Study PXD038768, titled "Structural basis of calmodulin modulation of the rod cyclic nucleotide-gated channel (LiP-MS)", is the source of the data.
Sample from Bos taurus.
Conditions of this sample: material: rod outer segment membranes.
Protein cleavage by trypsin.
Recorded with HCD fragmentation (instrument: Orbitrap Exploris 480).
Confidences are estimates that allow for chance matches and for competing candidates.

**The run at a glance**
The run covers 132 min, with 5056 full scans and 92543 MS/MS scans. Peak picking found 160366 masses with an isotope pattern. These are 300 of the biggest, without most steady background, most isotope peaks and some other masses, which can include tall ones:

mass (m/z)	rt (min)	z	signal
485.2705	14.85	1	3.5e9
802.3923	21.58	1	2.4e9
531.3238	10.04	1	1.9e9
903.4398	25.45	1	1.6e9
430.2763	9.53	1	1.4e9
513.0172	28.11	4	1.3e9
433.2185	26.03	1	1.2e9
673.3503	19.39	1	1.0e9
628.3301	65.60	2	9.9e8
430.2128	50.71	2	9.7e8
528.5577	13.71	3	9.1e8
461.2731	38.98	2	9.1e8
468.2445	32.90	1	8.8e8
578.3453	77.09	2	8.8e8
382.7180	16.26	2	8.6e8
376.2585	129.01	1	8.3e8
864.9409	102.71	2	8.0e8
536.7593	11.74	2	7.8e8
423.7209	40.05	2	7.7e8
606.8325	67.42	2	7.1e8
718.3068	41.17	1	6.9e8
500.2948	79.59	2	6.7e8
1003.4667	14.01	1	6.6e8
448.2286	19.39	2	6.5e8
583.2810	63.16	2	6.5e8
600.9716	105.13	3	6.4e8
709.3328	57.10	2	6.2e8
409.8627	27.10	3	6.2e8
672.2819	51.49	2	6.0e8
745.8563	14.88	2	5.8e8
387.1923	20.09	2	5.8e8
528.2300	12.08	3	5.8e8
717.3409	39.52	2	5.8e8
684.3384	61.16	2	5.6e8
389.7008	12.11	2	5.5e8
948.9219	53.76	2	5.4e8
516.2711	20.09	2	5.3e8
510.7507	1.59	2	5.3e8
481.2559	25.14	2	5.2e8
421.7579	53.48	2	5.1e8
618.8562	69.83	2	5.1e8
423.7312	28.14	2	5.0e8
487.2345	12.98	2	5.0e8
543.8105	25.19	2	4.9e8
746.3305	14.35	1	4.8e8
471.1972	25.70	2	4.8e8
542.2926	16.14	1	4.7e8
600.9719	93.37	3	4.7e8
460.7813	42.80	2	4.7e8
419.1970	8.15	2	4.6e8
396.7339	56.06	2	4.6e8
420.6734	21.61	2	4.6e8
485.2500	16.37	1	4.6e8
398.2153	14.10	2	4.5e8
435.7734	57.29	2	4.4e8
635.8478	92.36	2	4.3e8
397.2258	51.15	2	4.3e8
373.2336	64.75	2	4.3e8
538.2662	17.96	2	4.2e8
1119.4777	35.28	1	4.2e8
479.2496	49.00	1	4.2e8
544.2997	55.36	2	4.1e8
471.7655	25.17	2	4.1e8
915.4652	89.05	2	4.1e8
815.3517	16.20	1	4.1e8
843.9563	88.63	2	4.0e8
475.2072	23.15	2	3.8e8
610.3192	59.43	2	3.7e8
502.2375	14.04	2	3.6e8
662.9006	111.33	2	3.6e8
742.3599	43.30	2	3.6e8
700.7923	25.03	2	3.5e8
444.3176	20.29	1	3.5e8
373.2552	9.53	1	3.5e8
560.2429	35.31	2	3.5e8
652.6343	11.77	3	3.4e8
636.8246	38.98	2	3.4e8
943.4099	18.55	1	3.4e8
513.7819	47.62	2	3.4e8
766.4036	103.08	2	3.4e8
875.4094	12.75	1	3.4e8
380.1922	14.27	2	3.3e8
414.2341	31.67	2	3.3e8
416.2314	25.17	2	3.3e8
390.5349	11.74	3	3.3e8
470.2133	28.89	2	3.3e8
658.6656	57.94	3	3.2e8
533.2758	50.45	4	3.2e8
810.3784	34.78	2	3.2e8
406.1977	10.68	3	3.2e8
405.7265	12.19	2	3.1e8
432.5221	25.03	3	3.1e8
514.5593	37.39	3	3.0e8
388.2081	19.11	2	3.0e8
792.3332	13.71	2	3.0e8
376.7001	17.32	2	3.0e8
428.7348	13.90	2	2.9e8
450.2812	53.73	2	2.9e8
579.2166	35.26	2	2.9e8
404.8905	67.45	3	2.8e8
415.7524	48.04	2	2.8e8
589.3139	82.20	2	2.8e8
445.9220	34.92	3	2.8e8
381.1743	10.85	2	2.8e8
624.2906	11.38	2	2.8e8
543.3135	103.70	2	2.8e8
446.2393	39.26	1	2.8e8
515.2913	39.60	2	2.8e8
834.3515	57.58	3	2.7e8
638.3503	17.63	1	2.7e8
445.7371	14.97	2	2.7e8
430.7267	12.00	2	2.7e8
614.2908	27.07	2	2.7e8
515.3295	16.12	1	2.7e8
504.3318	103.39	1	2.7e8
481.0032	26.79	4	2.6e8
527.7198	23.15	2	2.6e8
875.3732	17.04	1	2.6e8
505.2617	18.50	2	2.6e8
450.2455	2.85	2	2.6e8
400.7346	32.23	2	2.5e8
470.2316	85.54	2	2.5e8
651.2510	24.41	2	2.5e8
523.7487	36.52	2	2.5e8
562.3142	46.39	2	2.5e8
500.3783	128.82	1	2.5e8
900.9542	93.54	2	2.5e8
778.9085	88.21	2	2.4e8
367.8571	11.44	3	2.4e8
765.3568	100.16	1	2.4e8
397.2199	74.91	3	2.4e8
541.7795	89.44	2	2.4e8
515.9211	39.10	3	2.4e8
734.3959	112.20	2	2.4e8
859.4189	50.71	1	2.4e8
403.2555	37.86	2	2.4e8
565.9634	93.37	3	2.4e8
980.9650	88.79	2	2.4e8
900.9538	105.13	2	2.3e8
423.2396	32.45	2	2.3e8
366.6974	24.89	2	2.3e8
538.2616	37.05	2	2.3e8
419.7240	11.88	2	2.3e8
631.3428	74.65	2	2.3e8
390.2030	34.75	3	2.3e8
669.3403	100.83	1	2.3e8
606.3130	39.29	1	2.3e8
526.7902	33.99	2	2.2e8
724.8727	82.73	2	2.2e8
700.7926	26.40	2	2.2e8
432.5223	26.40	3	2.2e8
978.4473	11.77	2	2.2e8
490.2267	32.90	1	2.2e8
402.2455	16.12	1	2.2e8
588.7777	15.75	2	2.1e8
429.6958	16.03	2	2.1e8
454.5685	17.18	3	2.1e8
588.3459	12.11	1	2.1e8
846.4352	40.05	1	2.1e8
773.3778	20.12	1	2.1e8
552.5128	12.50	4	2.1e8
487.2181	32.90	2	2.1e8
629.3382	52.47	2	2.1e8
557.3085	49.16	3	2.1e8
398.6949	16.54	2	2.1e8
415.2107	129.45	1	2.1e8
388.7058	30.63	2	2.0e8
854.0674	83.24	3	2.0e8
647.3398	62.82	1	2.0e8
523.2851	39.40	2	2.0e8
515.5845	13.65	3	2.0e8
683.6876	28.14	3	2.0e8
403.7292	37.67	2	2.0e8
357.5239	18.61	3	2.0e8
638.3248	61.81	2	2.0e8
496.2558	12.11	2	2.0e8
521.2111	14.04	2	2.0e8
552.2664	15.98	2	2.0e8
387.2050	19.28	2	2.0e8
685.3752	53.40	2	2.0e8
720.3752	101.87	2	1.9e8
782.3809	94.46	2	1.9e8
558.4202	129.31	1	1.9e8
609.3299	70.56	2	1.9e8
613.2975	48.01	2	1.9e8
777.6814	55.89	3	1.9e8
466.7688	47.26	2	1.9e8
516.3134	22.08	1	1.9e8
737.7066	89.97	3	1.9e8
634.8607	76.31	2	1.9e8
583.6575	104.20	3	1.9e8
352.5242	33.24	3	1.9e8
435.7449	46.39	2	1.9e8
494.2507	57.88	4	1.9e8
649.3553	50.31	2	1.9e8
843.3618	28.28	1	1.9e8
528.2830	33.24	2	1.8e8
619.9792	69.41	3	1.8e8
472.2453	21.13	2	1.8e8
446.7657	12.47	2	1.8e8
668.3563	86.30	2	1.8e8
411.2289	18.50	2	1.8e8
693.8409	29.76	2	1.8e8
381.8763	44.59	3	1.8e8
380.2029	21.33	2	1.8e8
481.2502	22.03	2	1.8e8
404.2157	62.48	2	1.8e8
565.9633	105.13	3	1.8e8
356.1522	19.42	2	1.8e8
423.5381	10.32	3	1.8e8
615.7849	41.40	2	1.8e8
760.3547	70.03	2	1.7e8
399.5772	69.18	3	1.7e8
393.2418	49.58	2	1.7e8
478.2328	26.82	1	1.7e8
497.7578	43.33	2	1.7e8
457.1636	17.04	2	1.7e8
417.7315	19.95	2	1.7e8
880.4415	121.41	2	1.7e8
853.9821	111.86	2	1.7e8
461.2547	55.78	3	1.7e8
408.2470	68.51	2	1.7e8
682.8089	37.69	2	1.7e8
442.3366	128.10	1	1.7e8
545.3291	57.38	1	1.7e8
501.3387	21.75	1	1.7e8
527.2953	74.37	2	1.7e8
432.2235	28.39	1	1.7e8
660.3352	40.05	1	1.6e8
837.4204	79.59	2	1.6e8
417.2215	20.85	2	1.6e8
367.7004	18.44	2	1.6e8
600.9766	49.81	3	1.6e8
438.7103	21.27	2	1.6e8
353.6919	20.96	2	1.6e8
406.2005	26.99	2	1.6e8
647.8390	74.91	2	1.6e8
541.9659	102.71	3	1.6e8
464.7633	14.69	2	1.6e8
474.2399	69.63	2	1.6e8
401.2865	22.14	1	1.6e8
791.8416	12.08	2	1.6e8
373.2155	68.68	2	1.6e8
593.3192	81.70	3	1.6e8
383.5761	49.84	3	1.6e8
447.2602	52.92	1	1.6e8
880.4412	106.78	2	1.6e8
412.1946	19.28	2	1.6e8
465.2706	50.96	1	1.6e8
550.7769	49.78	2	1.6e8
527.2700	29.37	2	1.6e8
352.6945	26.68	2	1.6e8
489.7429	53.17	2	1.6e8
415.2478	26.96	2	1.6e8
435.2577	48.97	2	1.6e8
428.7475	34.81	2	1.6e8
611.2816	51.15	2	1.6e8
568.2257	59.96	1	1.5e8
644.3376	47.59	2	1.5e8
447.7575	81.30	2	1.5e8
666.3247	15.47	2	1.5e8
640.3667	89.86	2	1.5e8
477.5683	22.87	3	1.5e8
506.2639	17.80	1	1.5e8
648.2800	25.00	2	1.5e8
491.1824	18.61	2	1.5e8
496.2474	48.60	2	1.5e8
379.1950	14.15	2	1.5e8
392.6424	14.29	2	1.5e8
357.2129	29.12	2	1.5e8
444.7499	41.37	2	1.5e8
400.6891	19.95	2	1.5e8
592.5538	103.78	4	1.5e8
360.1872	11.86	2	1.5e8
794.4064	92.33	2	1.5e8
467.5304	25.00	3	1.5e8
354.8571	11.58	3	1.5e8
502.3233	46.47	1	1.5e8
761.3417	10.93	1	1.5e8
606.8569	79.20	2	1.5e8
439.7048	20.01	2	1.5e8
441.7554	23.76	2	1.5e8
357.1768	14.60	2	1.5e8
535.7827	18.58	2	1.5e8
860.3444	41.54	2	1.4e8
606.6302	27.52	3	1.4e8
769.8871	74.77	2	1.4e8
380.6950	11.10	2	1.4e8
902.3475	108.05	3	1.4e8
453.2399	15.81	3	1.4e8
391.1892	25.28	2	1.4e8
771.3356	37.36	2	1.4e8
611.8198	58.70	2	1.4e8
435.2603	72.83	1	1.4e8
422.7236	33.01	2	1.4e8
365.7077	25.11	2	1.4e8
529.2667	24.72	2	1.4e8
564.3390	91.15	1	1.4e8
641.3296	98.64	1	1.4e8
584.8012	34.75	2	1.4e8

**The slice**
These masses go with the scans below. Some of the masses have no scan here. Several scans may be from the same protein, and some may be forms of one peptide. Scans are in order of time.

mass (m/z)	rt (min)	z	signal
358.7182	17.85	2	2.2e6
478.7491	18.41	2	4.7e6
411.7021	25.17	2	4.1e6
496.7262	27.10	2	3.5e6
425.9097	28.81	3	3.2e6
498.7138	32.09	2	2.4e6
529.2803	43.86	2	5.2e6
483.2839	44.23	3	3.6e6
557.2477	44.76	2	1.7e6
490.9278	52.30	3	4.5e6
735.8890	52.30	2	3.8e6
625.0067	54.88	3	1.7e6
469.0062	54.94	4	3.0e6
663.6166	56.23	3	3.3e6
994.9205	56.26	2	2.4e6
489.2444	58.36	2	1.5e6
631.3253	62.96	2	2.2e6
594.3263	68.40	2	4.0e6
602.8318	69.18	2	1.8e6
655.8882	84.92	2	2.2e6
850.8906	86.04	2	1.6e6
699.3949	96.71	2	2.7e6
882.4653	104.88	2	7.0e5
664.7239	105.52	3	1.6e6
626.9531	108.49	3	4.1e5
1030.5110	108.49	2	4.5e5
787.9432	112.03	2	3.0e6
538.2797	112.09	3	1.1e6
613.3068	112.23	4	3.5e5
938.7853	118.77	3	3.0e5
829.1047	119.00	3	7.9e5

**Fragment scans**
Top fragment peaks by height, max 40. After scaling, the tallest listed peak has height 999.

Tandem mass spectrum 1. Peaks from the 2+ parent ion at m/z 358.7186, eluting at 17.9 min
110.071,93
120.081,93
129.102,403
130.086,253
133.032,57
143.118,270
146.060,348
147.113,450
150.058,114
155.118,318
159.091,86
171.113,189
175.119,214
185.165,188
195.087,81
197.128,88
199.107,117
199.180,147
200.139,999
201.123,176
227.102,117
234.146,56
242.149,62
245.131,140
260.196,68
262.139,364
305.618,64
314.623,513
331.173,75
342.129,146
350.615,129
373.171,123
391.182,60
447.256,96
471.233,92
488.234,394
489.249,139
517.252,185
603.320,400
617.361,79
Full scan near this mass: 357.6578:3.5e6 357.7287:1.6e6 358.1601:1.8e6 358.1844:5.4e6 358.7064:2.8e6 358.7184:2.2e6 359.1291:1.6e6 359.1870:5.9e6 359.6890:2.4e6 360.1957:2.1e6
Putative peptide: VAVAAASK, probability 98%
Source protein: Cellular retinoic acid-binding protein 1 (CRABP1, P62964)
Peaks accounted for: {"147.113": "y1 +K", "234.146": "y2 +S", "447.256": "y5 +AAA", "617.361": "y7 +AV", "171.113": "b2 +VA", "129.102": "y1-H2O", "130.086": "y1-NH3", "143.118": "a2"}

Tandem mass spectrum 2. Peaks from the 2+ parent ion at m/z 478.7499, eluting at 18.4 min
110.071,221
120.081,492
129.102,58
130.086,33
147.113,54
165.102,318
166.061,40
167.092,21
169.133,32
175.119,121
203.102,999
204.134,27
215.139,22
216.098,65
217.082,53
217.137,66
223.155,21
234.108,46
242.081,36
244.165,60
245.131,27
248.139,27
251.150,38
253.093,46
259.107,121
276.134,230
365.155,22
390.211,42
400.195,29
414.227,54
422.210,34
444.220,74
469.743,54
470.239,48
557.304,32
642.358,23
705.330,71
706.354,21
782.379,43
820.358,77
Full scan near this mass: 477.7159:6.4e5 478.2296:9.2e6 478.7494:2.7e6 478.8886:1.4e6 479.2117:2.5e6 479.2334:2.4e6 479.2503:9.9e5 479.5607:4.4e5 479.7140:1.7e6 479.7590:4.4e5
Putative peptide: ENRIPGDR, probability 90%
Source protein: Calmegin (CLGN, Q3SYT6)
Peaks accounted for: {"175.119": "y1 +R", "444.220": "y4 +PGD", "557.304": "y5 +I", "414.227": "y7²⁺ +NR", "400.195": "b3 +ENR", "782.379": "b7", "248.139": "b4-H2O²⁺", "216.098": "a2", "469.743": "parent-H2O²⁺", "470.239": "parent-NH3²⁺"}

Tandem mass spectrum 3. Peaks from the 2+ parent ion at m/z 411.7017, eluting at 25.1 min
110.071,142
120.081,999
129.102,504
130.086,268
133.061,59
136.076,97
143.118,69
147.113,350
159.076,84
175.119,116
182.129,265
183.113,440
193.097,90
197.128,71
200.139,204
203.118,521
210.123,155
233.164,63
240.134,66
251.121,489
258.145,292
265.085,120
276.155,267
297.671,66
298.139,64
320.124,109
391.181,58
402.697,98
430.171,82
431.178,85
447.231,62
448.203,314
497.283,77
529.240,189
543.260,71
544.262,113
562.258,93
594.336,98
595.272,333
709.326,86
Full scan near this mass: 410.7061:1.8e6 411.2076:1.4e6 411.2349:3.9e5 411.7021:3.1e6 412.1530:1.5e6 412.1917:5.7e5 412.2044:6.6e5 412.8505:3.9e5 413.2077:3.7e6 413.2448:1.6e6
Putative peptide: QVFGDEK, probability 99%
Source protein: Palmitoyltransferase ZDHHC20 (ZDHHC20, Q0VC89)
Peaks accounted for: {"147.113": "y1 +K", "276.155": "y2 +E", "391.181": "y3 +D", "448.203": "y4 +G", "595.272": "y5 +F", "298.139": "y5²⁺", "129.102": "y1-H2O", "130.086": "y1-NH3", "258.145": "y2-H2O", "431.178": "y4-NH3", "210.123": "b2-H2O", "529.240": "b5-H2O", "200.139": "a2", "402.697": "parent-H2O²⁺", "320.124": "internal-FGD", "120.081": "imm. F"}

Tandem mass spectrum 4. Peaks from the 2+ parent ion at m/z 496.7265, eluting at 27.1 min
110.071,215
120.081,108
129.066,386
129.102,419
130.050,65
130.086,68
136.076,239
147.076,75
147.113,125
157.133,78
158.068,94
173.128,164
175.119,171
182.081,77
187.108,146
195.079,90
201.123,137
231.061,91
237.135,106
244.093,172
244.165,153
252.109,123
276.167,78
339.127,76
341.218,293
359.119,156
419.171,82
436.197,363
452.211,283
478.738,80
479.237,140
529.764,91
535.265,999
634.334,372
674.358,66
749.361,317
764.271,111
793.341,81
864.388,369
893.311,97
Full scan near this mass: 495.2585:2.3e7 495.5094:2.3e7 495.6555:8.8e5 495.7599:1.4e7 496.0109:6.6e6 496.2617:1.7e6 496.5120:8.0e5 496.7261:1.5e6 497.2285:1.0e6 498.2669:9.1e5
Putative peptide: GADDVVC[+57.0215]TR, probability 99%
Source protein: Cellular retinoic acid-binding protein 1 (CRABP1, P62964)
Peaks accounted for: {"175.119": "y1 +R", "276.167": "y2 +T", "436.197": "y3 +C[+57.0215]", "535.265": "y4 +V", "634.334": "y5 +V", "749.361": "y6 +D", "864.388": "y7 +D", "129.066": "b2 +GA", "244.093": "b3 +D", "359.119": "b4 +D", "419.171": "y3-NH3", "231.061": "internal-DD"}

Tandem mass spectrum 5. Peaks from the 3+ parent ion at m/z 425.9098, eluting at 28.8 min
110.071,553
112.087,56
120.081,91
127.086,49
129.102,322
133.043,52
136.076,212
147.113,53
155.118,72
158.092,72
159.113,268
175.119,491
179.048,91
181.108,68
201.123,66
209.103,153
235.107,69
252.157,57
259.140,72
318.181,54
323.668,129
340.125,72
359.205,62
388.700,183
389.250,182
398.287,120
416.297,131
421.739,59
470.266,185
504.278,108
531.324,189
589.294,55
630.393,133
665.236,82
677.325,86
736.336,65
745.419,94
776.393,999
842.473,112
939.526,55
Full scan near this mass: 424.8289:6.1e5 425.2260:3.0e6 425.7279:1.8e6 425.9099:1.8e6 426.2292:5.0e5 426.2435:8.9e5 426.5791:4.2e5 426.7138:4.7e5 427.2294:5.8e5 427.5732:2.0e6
Putative peptide: HAKPPDVDLKR, probability 99%
Source protein: Calmegin (CLGN, Q3SYT6)
Peaks accounted for: {"175.119": "y1 +R", "416.297": "y3 +LK", "531.324": "y4 +D", "630.393": "y5 +V", "745.419": "y6 +D", "842.473": "y7 +P", "421.739": "y7²⁺", "939.526": "y8 +P", "470.266": "y8²⁺", "209.103": "b2 +HA", "323.668": "b6²⁺", "158.092": "y1-NH3", "398.287": "y3-H2O", "181.108": "a2", "110.071": "imm. H", "112.087": "imm. R-NH3"}

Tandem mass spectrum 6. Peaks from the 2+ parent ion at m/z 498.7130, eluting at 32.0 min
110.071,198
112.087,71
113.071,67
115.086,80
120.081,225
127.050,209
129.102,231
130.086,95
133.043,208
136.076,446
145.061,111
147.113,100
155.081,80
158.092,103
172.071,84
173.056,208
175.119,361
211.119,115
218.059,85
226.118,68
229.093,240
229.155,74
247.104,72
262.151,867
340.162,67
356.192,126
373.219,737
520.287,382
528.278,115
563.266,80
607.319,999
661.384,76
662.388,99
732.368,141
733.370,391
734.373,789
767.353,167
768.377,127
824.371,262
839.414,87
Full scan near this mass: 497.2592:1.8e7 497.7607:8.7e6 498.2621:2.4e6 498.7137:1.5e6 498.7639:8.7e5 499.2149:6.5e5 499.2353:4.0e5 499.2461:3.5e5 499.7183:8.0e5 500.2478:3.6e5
Putative peptide: GDGC[+57.0215]SFPTR, probability 99%
Source protein: Palmitoyltransferase ZDHHC20 (ZDHHC20, Q0VC89)
Peaks accounted for: {"175.119": "y1 +R", "373.219": "y3 +PT", "520.287": "y4 +F", "607.319": "y5 +S", "767.353": "y6 +C[+57.0215]", "824.371": "y7 +G", "173.056": "b2 +GD", "158.092": "y1-NH3", "356.192": "y3-NH3", "145.061": "a2", "218.059": "internal-GC[+57.0215]", "112.087": "imm. R-NH3", "120.081": "imm. F", "133.043": "imm. C(cam)"}

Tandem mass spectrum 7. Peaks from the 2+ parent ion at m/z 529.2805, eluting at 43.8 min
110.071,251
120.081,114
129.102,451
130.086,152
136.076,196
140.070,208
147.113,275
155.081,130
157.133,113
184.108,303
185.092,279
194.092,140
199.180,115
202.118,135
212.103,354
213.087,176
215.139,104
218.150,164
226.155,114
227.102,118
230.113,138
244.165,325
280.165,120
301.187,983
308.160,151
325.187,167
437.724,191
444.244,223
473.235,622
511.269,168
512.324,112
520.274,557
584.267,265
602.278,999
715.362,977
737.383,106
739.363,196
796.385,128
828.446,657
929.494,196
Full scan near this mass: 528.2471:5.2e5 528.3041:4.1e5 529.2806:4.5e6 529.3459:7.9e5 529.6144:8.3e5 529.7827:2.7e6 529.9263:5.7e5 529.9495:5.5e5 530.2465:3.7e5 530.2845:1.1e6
Putative peptide: QTLLEGDGPK, probability 99%
Source protein: Cellular retinoic acid-binding protein 1 (CRABP1, P62964)
Peaks accounted for: {"147.113": "y1 +K", "244.165": "y2 +P", "301.187": "y3 +G", "473.235": "y5 +GD", "602.278": "y6 +E", "715.362": "y7 +L", "828.446": "y8 +L", "929.494": "y9 +T", "230.113": "b2 +QT", "129.102": "y1-H2O", "130.086": "y1-NH3", "226.155": "y2-H2O", "584.267": "y6-H2O", "212.103": "b2-H2O", "213.087": "b2-NH3", "325.187": "b3-H2O", "739.363": "b7-H2O", "796.385": "b8-H2O", "202.118": "a2", "520.274": "parent-H2O²⁺", "155.081": "internal-GP", "215.139": "internal-TL"}

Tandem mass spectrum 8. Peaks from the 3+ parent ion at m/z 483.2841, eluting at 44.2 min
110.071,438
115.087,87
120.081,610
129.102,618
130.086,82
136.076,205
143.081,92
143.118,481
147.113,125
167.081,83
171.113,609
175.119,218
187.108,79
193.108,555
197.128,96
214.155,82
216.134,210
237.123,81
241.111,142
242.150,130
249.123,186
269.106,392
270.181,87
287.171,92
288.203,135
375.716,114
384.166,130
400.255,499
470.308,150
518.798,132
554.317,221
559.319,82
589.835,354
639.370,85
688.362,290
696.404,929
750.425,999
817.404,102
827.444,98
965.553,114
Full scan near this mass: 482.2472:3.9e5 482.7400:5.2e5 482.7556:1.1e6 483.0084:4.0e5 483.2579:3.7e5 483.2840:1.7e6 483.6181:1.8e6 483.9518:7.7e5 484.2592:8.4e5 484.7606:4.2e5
Putative peptide: VAVAAASKPHVEIR, probability 99%
Source protein: Cellular retinoic acid-binding protein 1 (CRABP1, P62964)
Peaks accounted for: {"175.119": "y1 +R", "288.203": "y2 +I", "750.425": "y6", "375.716": "y6²⁺", "965.553": "y8 +SK", "518.798": "y9²⁺ +A", "554.317": "y10²⁺ +A", "589.835": "y11²⁺ +A", "639.370": "y12²⁺ +V", "171.113": "b2 +VA", "270.181": "b3 +V", "143.118": "a2", "242.150": "internal-AVA", "287.171": "internal-ASK", "110.071": "imm. H"}

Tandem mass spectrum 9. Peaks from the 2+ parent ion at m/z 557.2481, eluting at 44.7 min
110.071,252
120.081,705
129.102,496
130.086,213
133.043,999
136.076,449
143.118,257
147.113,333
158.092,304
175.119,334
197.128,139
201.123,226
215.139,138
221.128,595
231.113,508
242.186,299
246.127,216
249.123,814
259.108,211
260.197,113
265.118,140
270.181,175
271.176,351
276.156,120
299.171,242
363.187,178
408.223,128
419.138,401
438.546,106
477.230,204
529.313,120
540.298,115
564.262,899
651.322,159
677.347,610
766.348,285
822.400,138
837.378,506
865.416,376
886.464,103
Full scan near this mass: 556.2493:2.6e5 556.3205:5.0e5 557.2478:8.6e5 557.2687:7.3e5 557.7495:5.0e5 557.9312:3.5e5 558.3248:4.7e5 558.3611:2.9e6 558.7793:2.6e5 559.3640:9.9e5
Putative peptide: EFC[+57.0215]LSNSEK, probability 99%
Source protein: Palmitoyltransferase ZDHHC20 (ZDHHC20, Q0VC89)
Peaks accounted for: {"147.113": "y1 +K", "276.156": "y2 +E", "363.187": "y3 +S", "477.230": "y4 +N", "564.262": "y5 +S", "677.347": "y6 +L", "837.378": "y7 +C[+57.0215]", "129.102": "y1-H2O", "130.086": "y1-NH3", "259.108": "b2-H2O", "419.138": "b3-H2O", "249.123": "a2", "201.123": "internal-LS", "120.081": "imm. F", "133.043": "imm. C(cam)"}

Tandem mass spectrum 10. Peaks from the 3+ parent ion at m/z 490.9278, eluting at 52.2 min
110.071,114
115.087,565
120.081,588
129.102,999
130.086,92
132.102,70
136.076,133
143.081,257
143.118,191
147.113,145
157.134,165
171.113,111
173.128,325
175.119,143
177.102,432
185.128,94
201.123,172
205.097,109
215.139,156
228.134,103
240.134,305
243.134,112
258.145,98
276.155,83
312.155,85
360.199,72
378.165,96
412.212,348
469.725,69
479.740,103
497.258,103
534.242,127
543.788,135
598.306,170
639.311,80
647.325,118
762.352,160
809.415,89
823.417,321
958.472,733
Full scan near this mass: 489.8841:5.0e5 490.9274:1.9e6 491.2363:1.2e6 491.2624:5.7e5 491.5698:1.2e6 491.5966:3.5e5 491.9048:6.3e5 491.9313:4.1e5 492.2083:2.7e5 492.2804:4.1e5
Putative peptide: AALEKPVDLEEEK, probability 99%
Source protein: Calmegin (CLGN, Q3SYT6)
Peaks accounted for: {"147.113": "y1 +K", "276.155": "y2 +E", "534.242": "y4 +EE", "647.325": "y5 +L", "762.352": "y6 +D", "958.472": "y8 +PV", "479.740": "y8²⁺", "543.788": "y9²⁺ +K", "143.081": "b2 +AA", "129.102": "y1-H2O", "130.086": "y1-NH3", "258.145": "y2-H2O", "115.087": "a2", "312.155": "internal-PVD"}

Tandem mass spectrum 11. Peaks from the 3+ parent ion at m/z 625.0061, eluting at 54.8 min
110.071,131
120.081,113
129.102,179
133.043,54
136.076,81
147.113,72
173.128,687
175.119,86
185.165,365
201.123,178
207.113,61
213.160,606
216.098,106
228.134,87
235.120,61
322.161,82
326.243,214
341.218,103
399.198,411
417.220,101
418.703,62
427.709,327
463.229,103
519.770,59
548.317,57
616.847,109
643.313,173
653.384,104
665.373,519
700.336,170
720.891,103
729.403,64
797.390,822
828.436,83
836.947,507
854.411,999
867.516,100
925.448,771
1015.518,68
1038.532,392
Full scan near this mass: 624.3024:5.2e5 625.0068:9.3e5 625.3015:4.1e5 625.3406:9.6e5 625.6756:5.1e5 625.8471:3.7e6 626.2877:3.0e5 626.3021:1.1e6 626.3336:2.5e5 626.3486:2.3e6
Putative peptide: TVSQQPHLDLTPAGRPR, probability 99%
Source protein: NADH:ubiquinone oxidoreductase subunit V3 (NDUFV3, A0A3Q1N7L1)
Peaks accounted for: {"175.119": "y1 +R", "653.384": "y6", "867.516": "y8 +LT", "548.317": "y10²⁺ +LD", "616.847": "y11²⁺ +H", "665.373": "y12²⁺ +P", "729.403": "y13²⁺ +Q", "836.947": "y15²⁺ +SQ", "201.123": "b2 +TV", "720.891": "y13-NH3²⁺", "828.436": "y15-NH3²⁺", "173.128": "a2", "463.229": "internal-PHLD", "110.071": "imm. H"}
Apparently also in the isolation window: VLLAGPGPEGGGAR [z=2] - b2 213.160, b3 326.243, y5 417.220, y7 643.313, y8 700.336, y9 797.390, y10 854.411, y11 925.448, y12 1038.532

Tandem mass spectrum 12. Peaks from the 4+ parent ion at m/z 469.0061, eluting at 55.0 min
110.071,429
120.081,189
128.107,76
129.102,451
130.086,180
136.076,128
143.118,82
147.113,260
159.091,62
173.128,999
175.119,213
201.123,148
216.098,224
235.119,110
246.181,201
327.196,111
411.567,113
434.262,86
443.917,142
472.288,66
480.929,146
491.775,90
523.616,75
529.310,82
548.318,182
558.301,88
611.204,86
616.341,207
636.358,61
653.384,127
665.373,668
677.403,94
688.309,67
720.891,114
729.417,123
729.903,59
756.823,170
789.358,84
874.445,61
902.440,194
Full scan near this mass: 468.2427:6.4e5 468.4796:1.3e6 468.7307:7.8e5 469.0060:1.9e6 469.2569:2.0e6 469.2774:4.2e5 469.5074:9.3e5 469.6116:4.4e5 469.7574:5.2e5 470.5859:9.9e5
The same neutral mass as scan 11, at another charge and at about the same time. Recurring here: that scan's b2, y1, y6, y10²⁺ and y12²⁺.
Putative peptide: TVSQQPHLDLTPAGRPR, probability 99%
Source protein: NADH:ubiquinone oxidoreductase subunit V3 (NDUFV3, A0A3Q1N7L1)
Peaks accounted for: {"175.119": "y1 +R", "653.384": "y6", "327.196": "y6²⁺", "434.262": "y8²⁺ +LT", "491.775": "y9²⁺ +D", "548.318": "y10²⁺ +L", "411.567": "y11³⁺ +H", "665.373": "y12²⁺ +P", "443.917": "y12³⁺", "558.301": "y15³⁺ +SQQ", "201.123": "b2 +TV", "636.358": "y6-NH3", "720.891": "y13-NH3²⁺", "874.445": "b8-NH3", "173.128": "a2", "216.098": "internal-SQ", "235.119": "internal-PH", "110.071": "imm. H"}

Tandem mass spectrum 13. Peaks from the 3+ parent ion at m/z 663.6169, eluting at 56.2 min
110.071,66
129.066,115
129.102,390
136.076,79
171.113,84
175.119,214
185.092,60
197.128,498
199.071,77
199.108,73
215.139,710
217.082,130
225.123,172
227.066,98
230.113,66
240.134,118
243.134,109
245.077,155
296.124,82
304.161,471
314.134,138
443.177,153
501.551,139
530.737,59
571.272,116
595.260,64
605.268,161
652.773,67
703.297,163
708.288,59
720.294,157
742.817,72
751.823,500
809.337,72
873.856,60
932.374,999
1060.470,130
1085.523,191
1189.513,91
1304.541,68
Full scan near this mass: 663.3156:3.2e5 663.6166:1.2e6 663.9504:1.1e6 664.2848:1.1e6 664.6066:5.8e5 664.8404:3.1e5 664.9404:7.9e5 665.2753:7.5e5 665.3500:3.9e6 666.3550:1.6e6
Putative peptide: EIEDPTDEKPDDWDER, probability 99%
Source protein: Calmegin (CLGN, Q3SYT6)
Peaks accounted for: {"175.119": "y1 +R", "304.161": "y2 +E", "605.268": "y4 +WD", "720.294": "y5 +D", "932.374": "y7 +PD", "1060.470": "y8 +K", "530.737": "y8²⁺", "1189.513": "y9 +E", "595.260": "y9²⁺", "1304.541": "y10 +D", "652.773": "y10²⁺", "703.297": "y11²⁺ +T", "751.823": "y12²⁺ +P", "809.337": "y13²⁺ +D", "873.856": "y14²⁺ +E", "243.134": "b2 +EI", "742.817": "y12-H2O²⁺", "225.123": "b2-H2O", "215.139": "a2", "171.113": "internal-PT-CO", "199.071": "internal-TD-H2O", "199.108": "internal-PT", "217.082": "internal-TD", "227.066": "internal-ED-H2O", "245.077": "internal-ED", "296.124": "internal-DPT-H2O", "314.134": "internal-DPT", "443.177": "internal-EDPT", "571.272": "internal-PTDEK"}

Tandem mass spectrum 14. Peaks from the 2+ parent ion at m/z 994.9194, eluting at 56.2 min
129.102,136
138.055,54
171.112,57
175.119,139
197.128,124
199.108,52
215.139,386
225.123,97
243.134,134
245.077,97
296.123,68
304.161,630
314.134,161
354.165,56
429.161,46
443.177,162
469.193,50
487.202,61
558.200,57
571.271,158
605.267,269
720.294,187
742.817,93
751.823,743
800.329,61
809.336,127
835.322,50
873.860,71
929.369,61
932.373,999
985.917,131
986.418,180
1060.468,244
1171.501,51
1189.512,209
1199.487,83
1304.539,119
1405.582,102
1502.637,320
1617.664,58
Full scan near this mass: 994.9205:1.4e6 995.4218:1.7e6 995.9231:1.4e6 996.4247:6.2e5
Same neutral mass as scan 13, at another charge and at about the same time. The peaks in common include scan 13's y5, y7, y8, y9, y10, y12²⁺, y13²⁺ and y14²⁺.
Putative peptide: EIEDPTDEKPDDWDER, probability 99%
Source protein: Calmegin (CLGN, Q3SYT6)
Peaks accounted for: {"175.119": "y1 +R", "304.161": "y2 +E", "605.267": "y4 +WD", "720.294": "y5 +D", "835.322": "y6 +D", "932.373": "y7 +P", "1060.468": "y8 +K", "1189.512": "y9 +E", "1304.539": "y10 +D", "1405.582": "y11 +T", "1502.637": "y12 +P", "751.823": "y12²⁺", "1617.664": "y13 +D", "809.336": "y13²⁺", "873.860": "y14²⁺ +E", "243.134": "b2 +EI", "487.202": "b4 +ED", "800.329": "b7 +PTD", "929.369": "b8 +E", "1171.501": "y9-H2O", "742.817": "y12-H2O²⁺", "225.123": "b2-H2O", "354.165": "b3-H2O", "469.193": "b4-H2O", "215.139": "a2", "985.917": "parent-H2O²⁺", "171.112": "internal-PT-CO", "199.108": "internal-PT", "245.077": "internal-ED", "296.123": "internal-DPT-H2O", "314.134": "internal-DPT", "429.161": "internal-DPTD", "443.177": "internal-EDPT", "571.271": "internal-PTDEK", "986.418": "parent-H2O²⁺ M+1"}

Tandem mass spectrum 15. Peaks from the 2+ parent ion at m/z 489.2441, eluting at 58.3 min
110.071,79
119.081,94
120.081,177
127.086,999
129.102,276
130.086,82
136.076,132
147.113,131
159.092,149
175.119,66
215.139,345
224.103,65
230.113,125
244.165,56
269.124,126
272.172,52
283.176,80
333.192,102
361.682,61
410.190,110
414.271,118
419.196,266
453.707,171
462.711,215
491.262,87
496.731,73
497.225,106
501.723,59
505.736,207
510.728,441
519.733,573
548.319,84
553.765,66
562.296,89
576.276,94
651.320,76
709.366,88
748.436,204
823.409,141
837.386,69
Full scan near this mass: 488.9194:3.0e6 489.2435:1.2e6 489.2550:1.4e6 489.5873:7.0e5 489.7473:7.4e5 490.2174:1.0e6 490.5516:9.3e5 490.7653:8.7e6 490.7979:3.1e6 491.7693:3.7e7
Putative peptide: [+57.0215]-PNFAGTWK, probability 85%
Source protein: Cellular retinoic acid-binding protein 1 (CRABP1, P62964)
Peaks accounted for: {"147.113": "y1 +K", "333.192": "y2 +W", "491.262": "y4 +GT", "562.296": "y5 +A", "709.366": "y6 +F", "823.409": "y7 +N", "269.124": "b2 +[+57.0215]-PN", "129.102": "y1-H2O", "130.086": "y1-NH3", "127.086": "a1", "230.113": "internal-AGT", "120.081": "imm. F", "159.092": "imm. W"}

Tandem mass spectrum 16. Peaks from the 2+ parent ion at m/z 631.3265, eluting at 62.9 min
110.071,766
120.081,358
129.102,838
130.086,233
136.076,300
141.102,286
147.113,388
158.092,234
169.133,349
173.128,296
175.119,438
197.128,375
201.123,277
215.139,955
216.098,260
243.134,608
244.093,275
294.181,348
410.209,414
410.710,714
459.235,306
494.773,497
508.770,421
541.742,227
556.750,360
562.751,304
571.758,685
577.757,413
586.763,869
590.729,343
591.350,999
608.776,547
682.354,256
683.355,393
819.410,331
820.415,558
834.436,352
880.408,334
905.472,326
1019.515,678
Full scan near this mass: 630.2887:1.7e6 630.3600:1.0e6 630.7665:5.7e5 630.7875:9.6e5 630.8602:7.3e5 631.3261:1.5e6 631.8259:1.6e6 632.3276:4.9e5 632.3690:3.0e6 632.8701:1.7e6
Putative peptide: IENANEPSIFK, probability 99%
Source protein: Calmegin (CLGN, Q3SYT6)
Peaks accounted for: {"147.113": "y1 +K", "294.181": "y2 +F", "591.350": "y5 +PSI", "834.436": "y7 +NE", "905.472": "y8 +A", "1019.515": "y9 +N", "243.134": "b2 +IE", "129.102": "y1-H2O", "130.086": "y1-NH3", "215.139": "a2", "120.081": "imm. F"}

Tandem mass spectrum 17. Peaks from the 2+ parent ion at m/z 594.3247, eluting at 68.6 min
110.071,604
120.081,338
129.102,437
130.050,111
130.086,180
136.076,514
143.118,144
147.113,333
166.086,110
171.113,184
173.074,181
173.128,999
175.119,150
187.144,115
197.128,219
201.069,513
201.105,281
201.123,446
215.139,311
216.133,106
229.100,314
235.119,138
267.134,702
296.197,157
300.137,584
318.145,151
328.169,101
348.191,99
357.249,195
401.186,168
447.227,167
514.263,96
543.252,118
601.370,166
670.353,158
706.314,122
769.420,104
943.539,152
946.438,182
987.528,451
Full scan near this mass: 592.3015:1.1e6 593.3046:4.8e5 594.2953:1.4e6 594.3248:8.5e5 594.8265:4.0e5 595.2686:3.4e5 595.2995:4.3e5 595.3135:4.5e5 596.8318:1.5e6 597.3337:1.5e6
Putative peptide: SIGSNQPFPIK, probability 75%
Source protein: Palmitoyltransferase ZDHHC20 (ZDHHC20, Q0VC89), if the peptide is right
Peaks accounted for: {"147.113": "y1 +K", "357.249": "y3 +PI", "601.370": "y5 +PF", "987.528": "y9", "201.123": "b2 +SI", "129.102": "y1-H2O", "130.086": "y1-NH3", "173.128": "a2", "120.081": "imm. F"}

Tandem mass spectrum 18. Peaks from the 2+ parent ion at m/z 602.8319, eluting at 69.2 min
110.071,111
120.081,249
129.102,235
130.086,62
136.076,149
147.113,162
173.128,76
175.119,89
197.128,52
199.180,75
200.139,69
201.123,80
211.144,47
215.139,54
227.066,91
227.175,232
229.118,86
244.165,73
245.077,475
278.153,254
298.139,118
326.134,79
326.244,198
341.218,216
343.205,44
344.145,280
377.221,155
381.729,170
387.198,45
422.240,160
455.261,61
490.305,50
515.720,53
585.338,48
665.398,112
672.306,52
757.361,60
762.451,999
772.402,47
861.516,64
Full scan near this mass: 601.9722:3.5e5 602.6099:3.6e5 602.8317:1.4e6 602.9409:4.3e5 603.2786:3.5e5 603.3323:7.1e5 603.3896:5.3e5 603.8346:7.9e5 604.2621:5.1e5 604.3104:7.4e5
Putative peptide: EDVVPPINPPK, probability 99%
Source protein: Calmegin (CLGN, Q3SYT6)
Peaks accounted for: {"147.113": "y1 +K", "244.165": "y2 +P", "341.218": "y3 +P", "455.261": "y4 +N", "665.398": "y6 +PI", "762.451": "y7 +P", "381.729": "y7²⁺", "861.516": "y8 +V", "245.077": "b2 +ED", "344.145": "b3 +V", "129.102": "y1-H2O", "130.086": "y1-NH3", "227.066": "b2-H2O", "326.134": "b3-H2O", "197.128": "internal-VP", "211.144": "internal-PI", "422.240": "internal-PPIN"}

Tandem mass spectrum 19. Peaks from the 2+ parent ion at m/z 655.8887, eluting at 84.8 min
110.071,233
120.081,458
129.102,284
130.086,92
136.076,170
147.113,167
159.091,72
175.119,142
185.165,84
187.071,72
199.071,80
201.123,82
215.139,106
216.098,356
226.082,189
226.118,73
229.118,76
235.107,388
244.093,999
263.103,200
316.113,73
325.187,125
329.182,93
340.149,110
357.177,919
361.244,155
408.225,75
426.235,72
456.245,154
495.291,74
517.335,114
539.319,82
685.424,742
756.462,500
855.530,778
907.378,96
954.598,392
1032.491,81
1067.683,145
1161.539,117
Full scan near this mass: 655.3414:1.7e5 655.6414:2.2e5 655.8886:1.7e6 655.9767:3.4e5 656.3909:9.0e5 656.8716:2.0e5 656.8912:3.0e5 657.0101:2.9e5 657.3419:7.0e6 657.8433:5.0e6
Putative peptide: NELVVAPAGVTLK, probability 99%
Source protein: Inosine-5'-monophosphate dehydrogenase 1 (IMPDH1, A0JNA3)
Peaks accounted for: {"147.113": "y1 +K", "361.244": "y3 +TL", "517.335": "y5 +GV", "685.424": "y7 +PA", "756.462": "y8 +A", "855.530": "y9 +V", "954.598": "y10 +V", "1067.683": "y11 +L", "244.093": "b2 +NE", "357.177": "b3 +L", "456.245": "b4 +V", "129.102": "y1-H2O", "130.086": "y1-NH3", "226.082": "b2-H2O", "340.149": "b3-NH3", "216.098": "a2", "329.182": "a3", "201.123": "internal-VT", "215.139": "internal-TL", "226.118": "internal-PAG", "325.187": "internal-PAGV", "426.235": "internal-PAGVT", "539.319": "internal-PAGVTL"}

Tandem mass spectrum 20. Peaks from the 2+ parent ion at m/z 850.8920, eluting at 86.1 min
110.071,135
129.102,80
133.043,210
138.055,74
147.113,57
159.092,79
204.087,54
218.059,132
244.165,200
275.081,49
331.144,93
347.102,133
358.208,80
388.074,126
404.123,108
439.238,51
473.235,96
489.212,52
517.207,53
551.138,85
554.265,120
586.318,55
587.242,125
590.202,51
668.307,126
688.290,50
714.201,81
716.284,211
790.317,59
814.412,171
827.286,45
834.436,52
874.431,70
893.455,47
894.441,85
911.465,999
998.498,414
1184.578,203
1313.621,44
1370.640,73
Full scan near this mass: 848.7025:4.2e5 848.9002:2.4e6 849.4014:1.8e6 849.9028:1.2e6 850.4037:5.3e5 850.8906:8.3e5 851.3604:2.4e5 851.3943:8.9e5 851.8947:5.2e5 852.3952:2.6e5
Putative peptide: IGC[+57.0215]GEWSPPMIDNPK, probability 99%
Source protein: Calmegin (CLGN, Q3SYT6)
Peaks accounted for: {"147.113": "y1 +K", "244.165": "y2 +P", "358.208": "y3 +N", "473.235": "y4 +D", "586.318": "y5 +I", "814.412": "y7 +PM", "911.465": "y8 +P", "998.498": "y9 +S", "1184.578": "y10 +W", "1313.621": "y11 +E", "1370.640": "y12 +G", "331.144": "b3 +IGC[+57.0215]", "517.207": "b5 +GE", "790.317": "b7 +WS", "129.102": "y1-H2O", "893.455": "y8-H2O", "894.441": "y8-NH3", "489.212": "a5", "218.059": "internal-GC[+57.0215]", "275.081": "internal-GC[+57.0215]G", "347.102": "internal-C[+57.0215]GE", "404.123": "internal-GC[+57.0215]GE", "439.238": "internal-PPMI", "554.265": "internal-PPMID", "668.307": "internal-PPMIDN", "133.043": "imm. C(cam)", "159.092": "imm. W"}

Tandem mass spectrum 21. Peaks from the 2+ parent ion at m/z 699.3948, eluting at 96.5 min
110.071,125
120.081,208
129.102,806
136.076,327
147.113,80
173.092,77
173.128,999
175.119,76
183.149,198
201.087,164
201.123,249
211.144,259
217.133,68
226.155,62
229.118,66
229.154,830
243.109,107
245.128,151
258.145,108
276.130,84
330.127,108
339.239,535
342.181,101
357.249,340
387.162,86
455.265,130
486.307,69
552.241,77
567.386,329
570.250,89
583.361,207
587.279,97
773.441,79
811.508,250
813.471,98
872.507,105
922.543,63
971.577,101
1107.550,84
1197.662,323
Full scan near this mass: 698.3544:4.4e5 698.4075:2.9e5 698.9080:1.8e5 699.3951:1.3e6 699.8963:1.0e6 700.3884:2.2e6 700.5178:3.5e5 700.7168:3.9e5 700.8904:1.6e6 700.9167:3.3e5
Putative peptide: SIGSNQPFPIKPL, probability 99%
Source protein: Palmitoyltransferase ZDHHC20 (ZDHHC20, Q0VC89)
Peaks accounted for: {"229.154": "y2 +PL", "357.249": "y3 +K", "567.386": "y5 +PI", "811.508": "y7 +PF", "1197.662": "y11", "201.123": "b2 +SI", "258.145": "b3 +G", "587.279": "b6 +SNQ", "211.144": "y2-H2O", "339.239": "y3-H2O", "922.543": "y8-NH3", "570.250": "b6-NH3", "173.128": "a2", "217.133": "internal-PF-CO", "226.155": "internal-KP", "243.109": "internal-NQ", "245.128": "internal-PF", "342.181": "internal-PFP", "387.162": "internal-GSNQ", "455.265": "internal-PFPI", "486.307": "internal-FPIK", "583.361": "internal-PFPIK", "120.081": "imm. F"}

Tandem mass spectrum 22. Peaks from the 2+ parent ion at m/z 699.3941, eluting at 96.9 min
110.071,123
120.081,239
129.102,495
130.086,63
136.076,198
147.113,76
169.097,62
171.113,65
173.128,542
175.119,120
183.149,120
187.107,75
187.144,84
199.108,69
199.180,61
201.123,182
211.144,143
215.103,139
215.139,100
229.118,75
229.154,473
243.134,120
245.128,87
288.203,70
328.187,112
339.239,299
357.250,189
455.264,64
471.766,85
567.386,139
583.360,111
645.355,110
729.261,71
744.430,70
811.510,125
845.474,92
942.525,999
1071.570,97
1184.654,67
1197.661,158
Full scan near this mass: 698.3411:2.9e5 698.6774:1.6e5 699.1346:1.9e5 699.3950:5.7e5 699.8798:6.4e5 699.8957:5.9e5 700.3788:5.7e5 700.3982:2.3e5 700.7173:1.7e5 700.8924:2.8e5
Same precursor as scan 21 and at about the same time. Shared peaks include scan 21's b2, y2, y3, y5, y7 and y11.
Putative peptide: SIGSNQPFPIKPL, probability 90%
Source protein: Palmitoyltransferase ZDHHC20 (ZDHHC20, Q0VC89)
Peaks accounted for: {"229.154": "y2 +PL", "357.250": "y3 +K", "567.386": "y5 +PI", "811.510": "y7 +PF", "1197.661": "y11", "201.123": "b2 +SI", "211.144": "y2-H2O", "339.239": "y3-H2O", "173.128": "a2", "455.264": "internal-PFPI", "583.360": "internal-PFPIK", "120.081": "imm. F"}

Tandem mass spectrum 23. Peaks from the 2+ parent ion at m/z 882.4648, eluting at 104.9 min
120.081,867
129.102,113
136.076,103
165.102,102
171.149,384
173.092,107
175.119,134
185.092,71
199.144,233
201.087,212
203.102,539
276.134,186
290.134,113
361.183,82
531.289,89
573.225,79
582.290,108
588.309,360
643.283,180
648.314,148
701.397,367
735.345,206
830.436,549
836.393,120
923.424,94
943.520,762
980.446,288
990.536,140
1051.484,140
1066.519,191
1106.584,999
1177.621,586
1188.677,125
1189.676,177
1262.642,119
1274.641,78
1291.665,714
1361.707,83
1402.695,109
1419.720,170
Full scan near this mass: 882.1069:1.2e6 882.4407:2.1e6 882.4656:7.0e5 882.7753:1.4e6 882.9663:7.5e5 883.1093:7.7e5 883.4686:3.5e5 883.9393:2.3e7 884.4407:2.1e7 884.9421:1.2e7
Putative peptide: KFEQGFITDPVVLSPS, probability 90%
Source protein: Inosine-5'-monophosphate dehydrogenase 1 (IMPDH1, A0JNA3)
Peaks accounted for: {"203.102": "y2 +PS", "290.134": "y3 +S", "1066.519": "b9", "582.290": "b10²⁺ +P", "1262.642": "b11 +V", "1361.707": "b12 +V", "185.092": "y2-H2O", "120.081": "imm. F"}

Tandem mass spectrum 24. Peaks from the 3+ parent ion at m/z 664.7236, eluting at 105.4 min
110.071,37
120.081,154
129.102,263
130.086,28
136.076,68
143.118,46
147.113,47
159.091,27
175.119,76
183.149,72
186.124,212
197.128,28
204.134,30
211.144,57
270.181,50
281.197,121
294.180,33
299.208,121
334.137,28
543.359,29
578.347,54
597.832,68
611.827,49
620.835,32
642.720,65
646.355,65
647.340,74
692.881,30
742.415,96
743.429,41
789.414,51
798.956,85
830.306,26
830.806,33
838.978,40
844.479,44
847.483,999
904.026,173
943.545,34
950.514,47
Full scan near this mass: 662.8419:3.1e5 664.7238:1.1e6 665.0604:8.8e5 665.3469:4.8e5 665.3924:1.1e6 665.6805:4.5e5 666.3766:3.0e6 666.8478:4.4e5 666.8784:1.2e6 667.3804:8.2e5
Putative peptide: GKLPIVNDRDELVAIIAR, probability 90%
Source protein: Inosine-5'-monophosphate dehydrogenase 1 (IMPDH1, A0JNA3)
Peaks accounted for: {"175.119": "y1 +R", "543.359": "y5", "578.347": "y10²⁺", "692.881": "y12²⁺ +ND", "742.415": "y13²⁺ +V", "798.956": "y14²⁺ +I", "847.483": "y15²⁺ +P", "904.026": "y16²⁺ +L", "186.124": "b2 +GK", "299.208": "b3 +L", "838.978": "y15-NH3²⁺", "281.197": "b3-H2O", "183.149": "internal-LP-CO", "211.144": "internal-LP"}

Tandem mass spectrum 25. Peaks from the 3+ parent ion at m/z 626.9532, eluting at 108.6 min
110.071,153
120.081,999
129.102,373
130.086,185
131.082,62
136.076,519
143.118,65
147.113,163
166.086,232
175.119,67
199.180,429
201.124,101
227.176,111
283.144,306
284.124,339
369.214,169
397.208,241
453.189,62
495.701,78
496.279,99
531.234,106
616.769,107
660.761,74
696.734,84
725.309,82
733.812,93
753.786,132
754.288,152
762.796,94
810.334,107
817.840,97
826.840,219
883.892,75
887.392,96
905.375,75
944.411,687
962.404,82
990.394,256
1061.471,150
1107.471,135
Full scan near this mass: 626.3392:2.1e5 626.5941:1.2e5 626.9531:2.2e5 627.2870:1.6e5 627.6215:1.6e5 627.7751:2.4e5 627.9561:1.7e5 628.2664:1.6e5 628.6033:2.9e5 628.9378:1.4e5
Putative peptide: LLADTDGLNLENFYDK, carrying a calcium ion in place of two protons (+37.947 Da) at an undetermined site, probability 40%
Source protein: Calmegin (CLGN, Q3SYT6), if the peptide is right
Peaks accounted for: {"147.113": "y1 +K", "733.812": "y12²⁺", "826.840": "y14²⁺ +AD", "227.176": "b2 +LL", "129.102": "y1-H2O", "130.086": "y1-NH3", "725.309": "y12-NH3²⁺", "817.840": "y14-H2O²⁺", "496.279": "b5-H2O", "199.180": "a2", "120.081": "imm. F", "136.076": "imm. Y"}

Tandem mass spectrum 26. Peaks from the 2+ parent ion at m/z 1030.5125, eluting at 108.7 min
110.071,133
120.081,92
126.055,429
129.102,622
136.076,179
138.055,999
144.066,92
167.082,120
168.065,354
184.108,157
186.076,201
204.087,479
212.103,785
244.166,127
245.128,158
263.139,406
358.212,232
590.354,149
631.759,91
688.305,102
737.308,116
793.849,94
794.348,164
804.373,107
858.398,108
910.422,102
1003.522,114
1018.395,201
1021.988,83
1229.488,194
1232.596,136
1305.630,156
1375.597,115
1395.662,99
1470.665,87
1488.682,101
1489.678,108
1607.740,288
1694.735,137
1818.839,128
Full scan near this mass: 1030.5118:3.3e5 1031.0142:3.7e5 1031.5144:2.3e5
Putative peptide: KIPNPDYFEDNHPFLLT, probability 90%
Source protein: Calmegin (CLGN, Q3SYT6)
Peaks accounted for: {"590.354": "y5", "1232.596": "y10", "1395.662": "y11 +Y", "1607.740": "y13 +PD", "804.373": "y13²⁺", "1818.839": "y15 +PN", "1470.665": "b12", "1021.988": "parent-NH3²⁺", "110.071": "imm. H", "120.081": "imm. F", "136.076": "imm. Y"}

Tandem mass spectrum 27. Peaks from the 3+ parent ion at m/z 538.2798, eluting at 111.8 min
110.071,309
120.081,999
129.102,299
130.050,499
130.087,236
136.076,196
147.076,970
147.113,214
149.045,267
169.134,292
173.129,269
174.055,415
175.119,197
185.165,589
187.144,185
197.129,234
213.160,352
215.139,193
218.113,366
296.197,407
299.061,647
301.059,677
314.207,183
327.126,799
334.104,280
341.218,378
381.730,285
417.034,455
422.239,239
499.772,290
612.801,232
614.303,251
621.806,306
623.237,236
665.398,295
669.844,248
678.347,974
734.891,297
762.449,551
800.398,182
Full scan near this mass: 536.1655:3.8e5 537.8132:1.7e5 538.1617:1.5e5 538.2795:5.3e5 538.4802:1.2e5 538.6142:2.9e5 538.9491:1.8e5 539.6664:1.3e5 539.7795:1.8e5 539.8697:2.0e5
Compared with scan 18, the neutral mass is about 408.17 Da heavier. Shared peaks include that scan's y1, y3, y6, y7 and y7²⁺.
Putative peptide: GSLLEDVVPPINPPK with a calcium ion in place of two protons (+37.947 Da); the site is not settled, probability 90%
Source protein: Calmegin (CLGN, Q3SYT6)
Peaks accounted for: {"147.113": "y1 +K", "341.218": "y3 +PP", "665.398": "y6 +PIN", "762.449": "y7 +P", "381.730": "y7²⁺", "621.806": "y11²⁺", "678.347": "y12²⁺ +L", "734.891": "y13²⁺ +L", "129.102": "y1-H2O", "130.087": "y1-NH3", "612.801": "y11-H2O²⁺", "296.197": "internal-VVP", "314.207": "internal-SLL", "422.239": "internal-PPIN"}

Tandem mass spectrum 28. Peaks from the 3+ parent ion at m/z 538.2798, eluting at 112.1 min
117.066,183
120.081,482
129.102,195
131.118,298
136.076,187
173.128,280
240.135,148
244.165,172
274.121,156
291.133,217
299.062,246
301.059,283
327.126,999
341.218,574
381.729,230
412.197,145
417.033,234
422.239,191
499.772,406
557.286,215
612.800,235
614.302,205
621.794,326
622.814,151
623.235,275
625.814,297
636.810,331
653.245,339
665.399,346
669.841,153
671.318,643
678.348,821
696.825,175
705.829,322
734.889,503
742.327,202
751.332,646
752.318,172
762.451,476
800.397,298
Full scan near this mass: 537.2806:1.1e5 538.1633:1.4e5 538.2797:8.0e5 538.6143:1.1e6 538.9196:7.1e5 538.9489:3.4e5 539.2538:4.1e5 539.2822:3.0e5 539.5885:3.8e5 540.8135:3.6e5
The same precursor as scan 27 and at about the same time. The peaks in common include that scan's y3, y6, y7, y7²⁺, y12²⁺ and y13²⁺.
Putative peptide: GSLLEDVVPPINPPK, carrying a calcium ion in place of two protons (+37.947 Da) at an undetermined site, probability 90%
Source protein: Calmegin (CLGN, Q3SYT6)
Peaks accounted for: {"244.165": "y2 +PK", "341.218": "y3 +P", "665.399": "y6 +PIN", "762.451": "y7 +P", "381.729": "y7²⁺", "557.286": "y10²⁺ +D[+37.9469]VV", "678.348": "y12²⁺ +LE", "734.889": "y13²⁺ +L", "653.245": "b6", "752.318": "b7 +V", "129.102": "y1-H2O", "612.800": "y11-H2O²⁺", "240.135": "b3-H2O", "117.066": "a2", "422.239": "internal-PPIN"}

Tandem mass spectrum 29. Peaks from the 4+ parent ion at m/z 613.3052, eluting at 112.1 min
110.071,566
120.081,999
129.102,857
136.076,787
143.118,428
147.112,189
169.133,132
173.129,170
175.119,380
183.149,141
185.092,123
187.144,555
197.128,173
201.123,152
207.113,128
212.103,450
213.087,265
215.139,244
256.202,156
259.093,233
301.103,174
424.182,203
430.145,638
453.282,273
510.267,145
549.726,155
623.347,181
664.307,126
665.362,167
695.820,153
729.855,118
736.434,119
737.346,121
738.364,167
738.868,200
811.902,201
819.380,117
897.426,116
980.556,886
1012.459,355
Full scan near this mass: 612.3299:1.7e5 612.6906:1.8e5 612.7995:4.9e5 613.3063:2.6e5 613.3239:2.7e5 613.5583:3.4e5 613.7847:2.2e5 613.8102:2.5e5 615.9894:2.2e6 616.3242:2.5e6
Putative peptide: KIPNPDYFEDNHPFLLTSFR, probability 90%
Source protein: Calmegin (CLGN, Q3SYT6)
Peaks accounted for: {"175.119": "y1 +R", "510.267": "y4 +TSF", "623.347": "y5 +L", "736.434": "y6 +L", "980.556": "y8 +PF", "738.364": "y12²⁺", "811.902": "y13²⁺ +F", "453.282": "b4", "665.362": "b6 +PD", "729.855": "y12-NH3²⁺", "185.092": "internal-PD-CO", "187.144": "internal-LT-CO", "197.128": "internal-LT-H2O", "212.103": "internal-PN", "213.087": "internal-PD", "215.139": "internal-LT", "424.182": "internal-PNPD", "110.071": "imm. H", "120.081": "imm. F", "136.076": "imm. Y", "738.868": "y12²⁺ M+1"}

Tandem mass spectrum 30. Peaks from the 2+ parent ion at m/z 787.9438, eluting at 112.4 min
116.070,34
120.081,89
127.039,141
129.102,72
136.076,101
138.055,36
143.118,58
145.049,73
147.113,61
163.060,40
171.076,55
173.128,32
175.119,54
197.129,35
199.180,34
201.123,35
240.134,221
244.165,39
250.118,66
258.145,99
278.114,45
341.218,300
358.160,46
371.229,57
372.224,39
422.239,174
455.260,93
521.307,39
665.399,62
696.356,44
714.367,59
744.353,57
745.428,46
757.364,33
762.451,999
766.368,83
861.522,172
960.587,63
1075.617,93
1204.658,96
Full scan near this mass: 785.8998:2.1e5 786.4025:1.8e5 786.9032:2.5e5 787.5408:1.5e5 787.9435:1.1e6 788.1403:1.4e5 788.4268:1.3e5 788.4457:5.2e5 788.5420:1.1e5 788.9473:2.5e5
Relative to scan 27, the neutral mass is about 37.94 Da lighter. Recurring here: that scan's y1, y3, y6 and y7.
Putative peptide: GSLLEDVVPPINPPK, probability 99%
Source protein: Calmegin (CLGN, Q3SYT6)
Peaks accounted for: {"147.113": "y1 +K", "244.165": "y2 +P", "341.218": "y3 +P", "455.260": "y4 +N", "665.399": "y6 +PI", "762.451": "y7 +P", "861.522": "y8 +V", "960.587": "y9 +V", "1075.617": "y10 +D", "1204.658": "y11 +E", "258.145": "b3 +GSL", "371.229": "b4 +L", "714.367": "b7 +EDV", "129.102": "y1-H2O", "745.428": "y7-NH3", "240.134": "b3-H2O", "696.356": "b7-H2O", "173.128": "internal-SL-CO", "197.129": "internal-VP", "201.123": "internal-SL", "358.160": "internal-LED", "422.239": "internal-PPIN"}

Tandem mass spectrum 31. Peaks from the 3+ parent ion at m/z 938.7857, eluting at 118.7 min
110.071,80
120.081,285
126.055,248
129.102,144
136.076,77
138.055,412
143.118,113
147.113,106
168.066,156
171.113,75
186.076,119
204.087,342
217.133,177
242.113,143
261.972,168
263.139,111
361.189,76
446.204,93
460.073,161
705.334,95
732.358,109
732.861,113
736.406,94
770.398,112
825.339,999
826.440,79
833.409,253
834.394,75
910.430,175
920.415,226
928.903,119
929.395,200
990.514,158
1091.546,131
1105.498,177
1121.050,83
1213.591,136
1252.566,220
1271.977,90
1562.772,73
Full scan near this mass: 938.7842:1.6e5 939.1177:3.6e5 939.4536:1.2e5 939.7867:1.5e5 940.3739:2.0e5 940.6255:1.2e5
Putative peptide: unidentified

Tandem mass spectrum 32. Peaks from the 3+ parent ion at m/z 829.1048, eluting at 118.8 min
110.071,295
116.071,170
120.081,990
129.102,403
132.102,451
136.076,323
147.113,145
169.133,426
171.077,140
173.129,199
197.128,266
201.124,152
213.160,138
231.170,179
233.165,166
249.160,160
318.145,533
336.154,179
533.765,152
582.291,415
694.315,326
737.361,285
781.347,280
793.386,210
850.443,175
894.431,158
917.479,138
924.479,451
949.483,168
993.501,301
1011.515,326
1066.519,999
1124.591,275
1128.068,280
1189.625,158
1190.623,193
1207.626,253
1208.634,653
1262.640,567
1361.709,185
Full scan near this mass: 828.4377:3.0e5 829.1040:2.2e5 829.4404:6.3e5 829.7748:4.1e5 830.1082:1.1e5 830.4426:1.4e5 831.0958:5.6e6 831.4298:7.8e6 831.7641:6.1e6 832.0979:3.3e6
Against scan 23, this peptide measures about 721.38 Da heavier. Recurring here: scan 23's b9, b10²⁺, b11 and b12. Shifted by that mass: that scan's y2 to 924.479 (y9 here), y3 to 1011.515 (y10 here).
Putative peptide: KFEQGFITDPVVLSPSHTVGDVL, probability 90%
Source protein: Inosine-5'-monophosphate dehydrogenase 1 (IMPDH1, A0JNA3)
Peaks accounted for: {"132.102": "y1 +L", "231.170": "y2 +V", "924.479": "y9", "1011.515": "y10 +S", "1124.591": "y11 +L", "737.361": "b6", "850.443": "b7 +I", "1066.519": "b9 +TD", "533.765": "b9²⁺", "582.291": "b10²⁺ +P", "1262.640": "b11 +V", "1361.709": "b12 +V", "1128.068": "b21²⁺", "213.160": "y2-H2O", "993.501": "y10-H2O", "169.133": "internal-PV-CO", "173.129": "internal-LS-CO", "197.128": "internal-PV", "201.124": "internal-LS", "110.071": "imm. H", "120.081": "imm. F"}

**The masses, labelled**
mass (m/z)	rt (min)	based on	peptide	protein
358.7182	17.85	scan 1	VAVAAASK	CRABP1
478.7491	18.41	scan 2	ENRIPGDR	CLGN
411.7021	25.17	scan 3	QVFGDEK	ZDHHC20
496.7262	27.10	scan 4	GADDVVC[+57.0215]TR	CRABP1
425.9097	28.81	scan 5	HAKPPDVDLKR	CLGN
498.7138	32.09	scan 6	GDGC[+57.0215]SFPTR	ZDHHC20
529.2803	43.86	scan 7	QTLLEGDGPK	CRABP1
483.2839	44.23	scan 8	VAVAAASKPHVEIR	CRABP1
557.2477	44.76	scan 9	EFC[+57.0215]LSNSEK	ZDHHC20
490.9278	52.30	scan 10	AALEKPVDLEEEK	CLGN
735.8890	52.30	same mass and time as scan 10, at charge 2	AALEKPVDLEEEK	CLGN
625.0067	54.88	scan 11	TVSQQPHLDLTPAGRPR	NDUFV3
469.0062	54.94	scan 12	TVSQQPHLDLTPAGRPR	NDUFV3
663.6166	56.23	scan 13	EIEDPTDEKPDDWDER	CLGN
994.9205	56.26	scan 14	EIEDPTDEKPDDWDER	CLGN
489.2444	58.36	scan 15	[+57.0215]-PNFAGTWK	CRABP1
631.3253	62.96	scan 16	IENANEPSIFK	CLGN
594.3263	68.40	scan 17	SIGSNQPFPIK (uncertain)	ZDHHC20, if the peptide is right
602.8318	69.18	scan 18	EDVVPPINPPK	CLGN
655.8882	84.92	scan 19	NELVVAPAGVTLK	IMPDH1
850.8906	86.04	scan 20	IGC[+57.0215]GEWSPPMIDNPK	CLGN
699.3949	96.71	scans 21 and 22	SIGSNQPFPIKPL	ZDHHC20
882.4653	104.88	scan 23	KFEQGFITDPVVLSPS	IMPDH1
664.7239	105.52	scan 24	GKLPIVNDRDELVAIIAR	IMPDH1
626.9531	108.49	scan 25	LLADTDGLNLENFYDK and a calcium ion in place of two protons (+37.947 Da), position not fixed by the fragments (only a guess)	CLGN, if the peptide is right
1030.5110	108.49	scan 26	KIPNPDYFEDNHPFLLT	CLGN
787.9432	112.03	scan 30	GSLLEDVVPPINPPK	CLGN
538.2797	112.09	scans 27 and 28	GSLLEDVVPPINPPK plus a calcium ion in place of two protons (+37.947 Da), site not determined	CLGN
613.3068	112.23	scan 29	KIPNPDYFEDNHPFLLTSFR	CLGN
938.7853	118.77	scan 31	unknown	-
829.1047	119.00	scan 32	KFEQGFITDPVVLSPSHTVGDVL	IMPDH1

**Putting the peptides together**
- Scans 1, 4, 7, 8 and 15: 5 peptides of Cellular retinoic acid-binding protein 1 (CRABP1, P62964). These scans cover residues 2-9, 32-45, 98-107 and 124-132 of its 137 residues.
- Scans 2, 5, 10, 13, 14, 16, 18, 20, 26, 27, 28, 29 and 30: 10 peptides of Calmegin (CLGN, Q3SYT6). These scans cover residues 98-105, 205-215, 247-277, 349-363, 386-405, 446-456 and 524-536 of its 606 residues. Scan 25 may belong here too.
- Scans 3, 6, 9, 21 and 22: 4 peptides of Palmitoyltransferase ZDHHC20 (ZDHHC20, Q0VC89). These scans cover residues 83-91, 269-275, 287-295 and 315-327 of its 365 residues. Scan 17 may belong here too.
- Scans 19, 23, 24 and 32: 4 peptides of Inosine-5'-monophosphate dehydrogenase 1 (IMPDH1, A0JNA3). These scans cover residues 109-131, 183-195 and 207-224 of its 514 residues.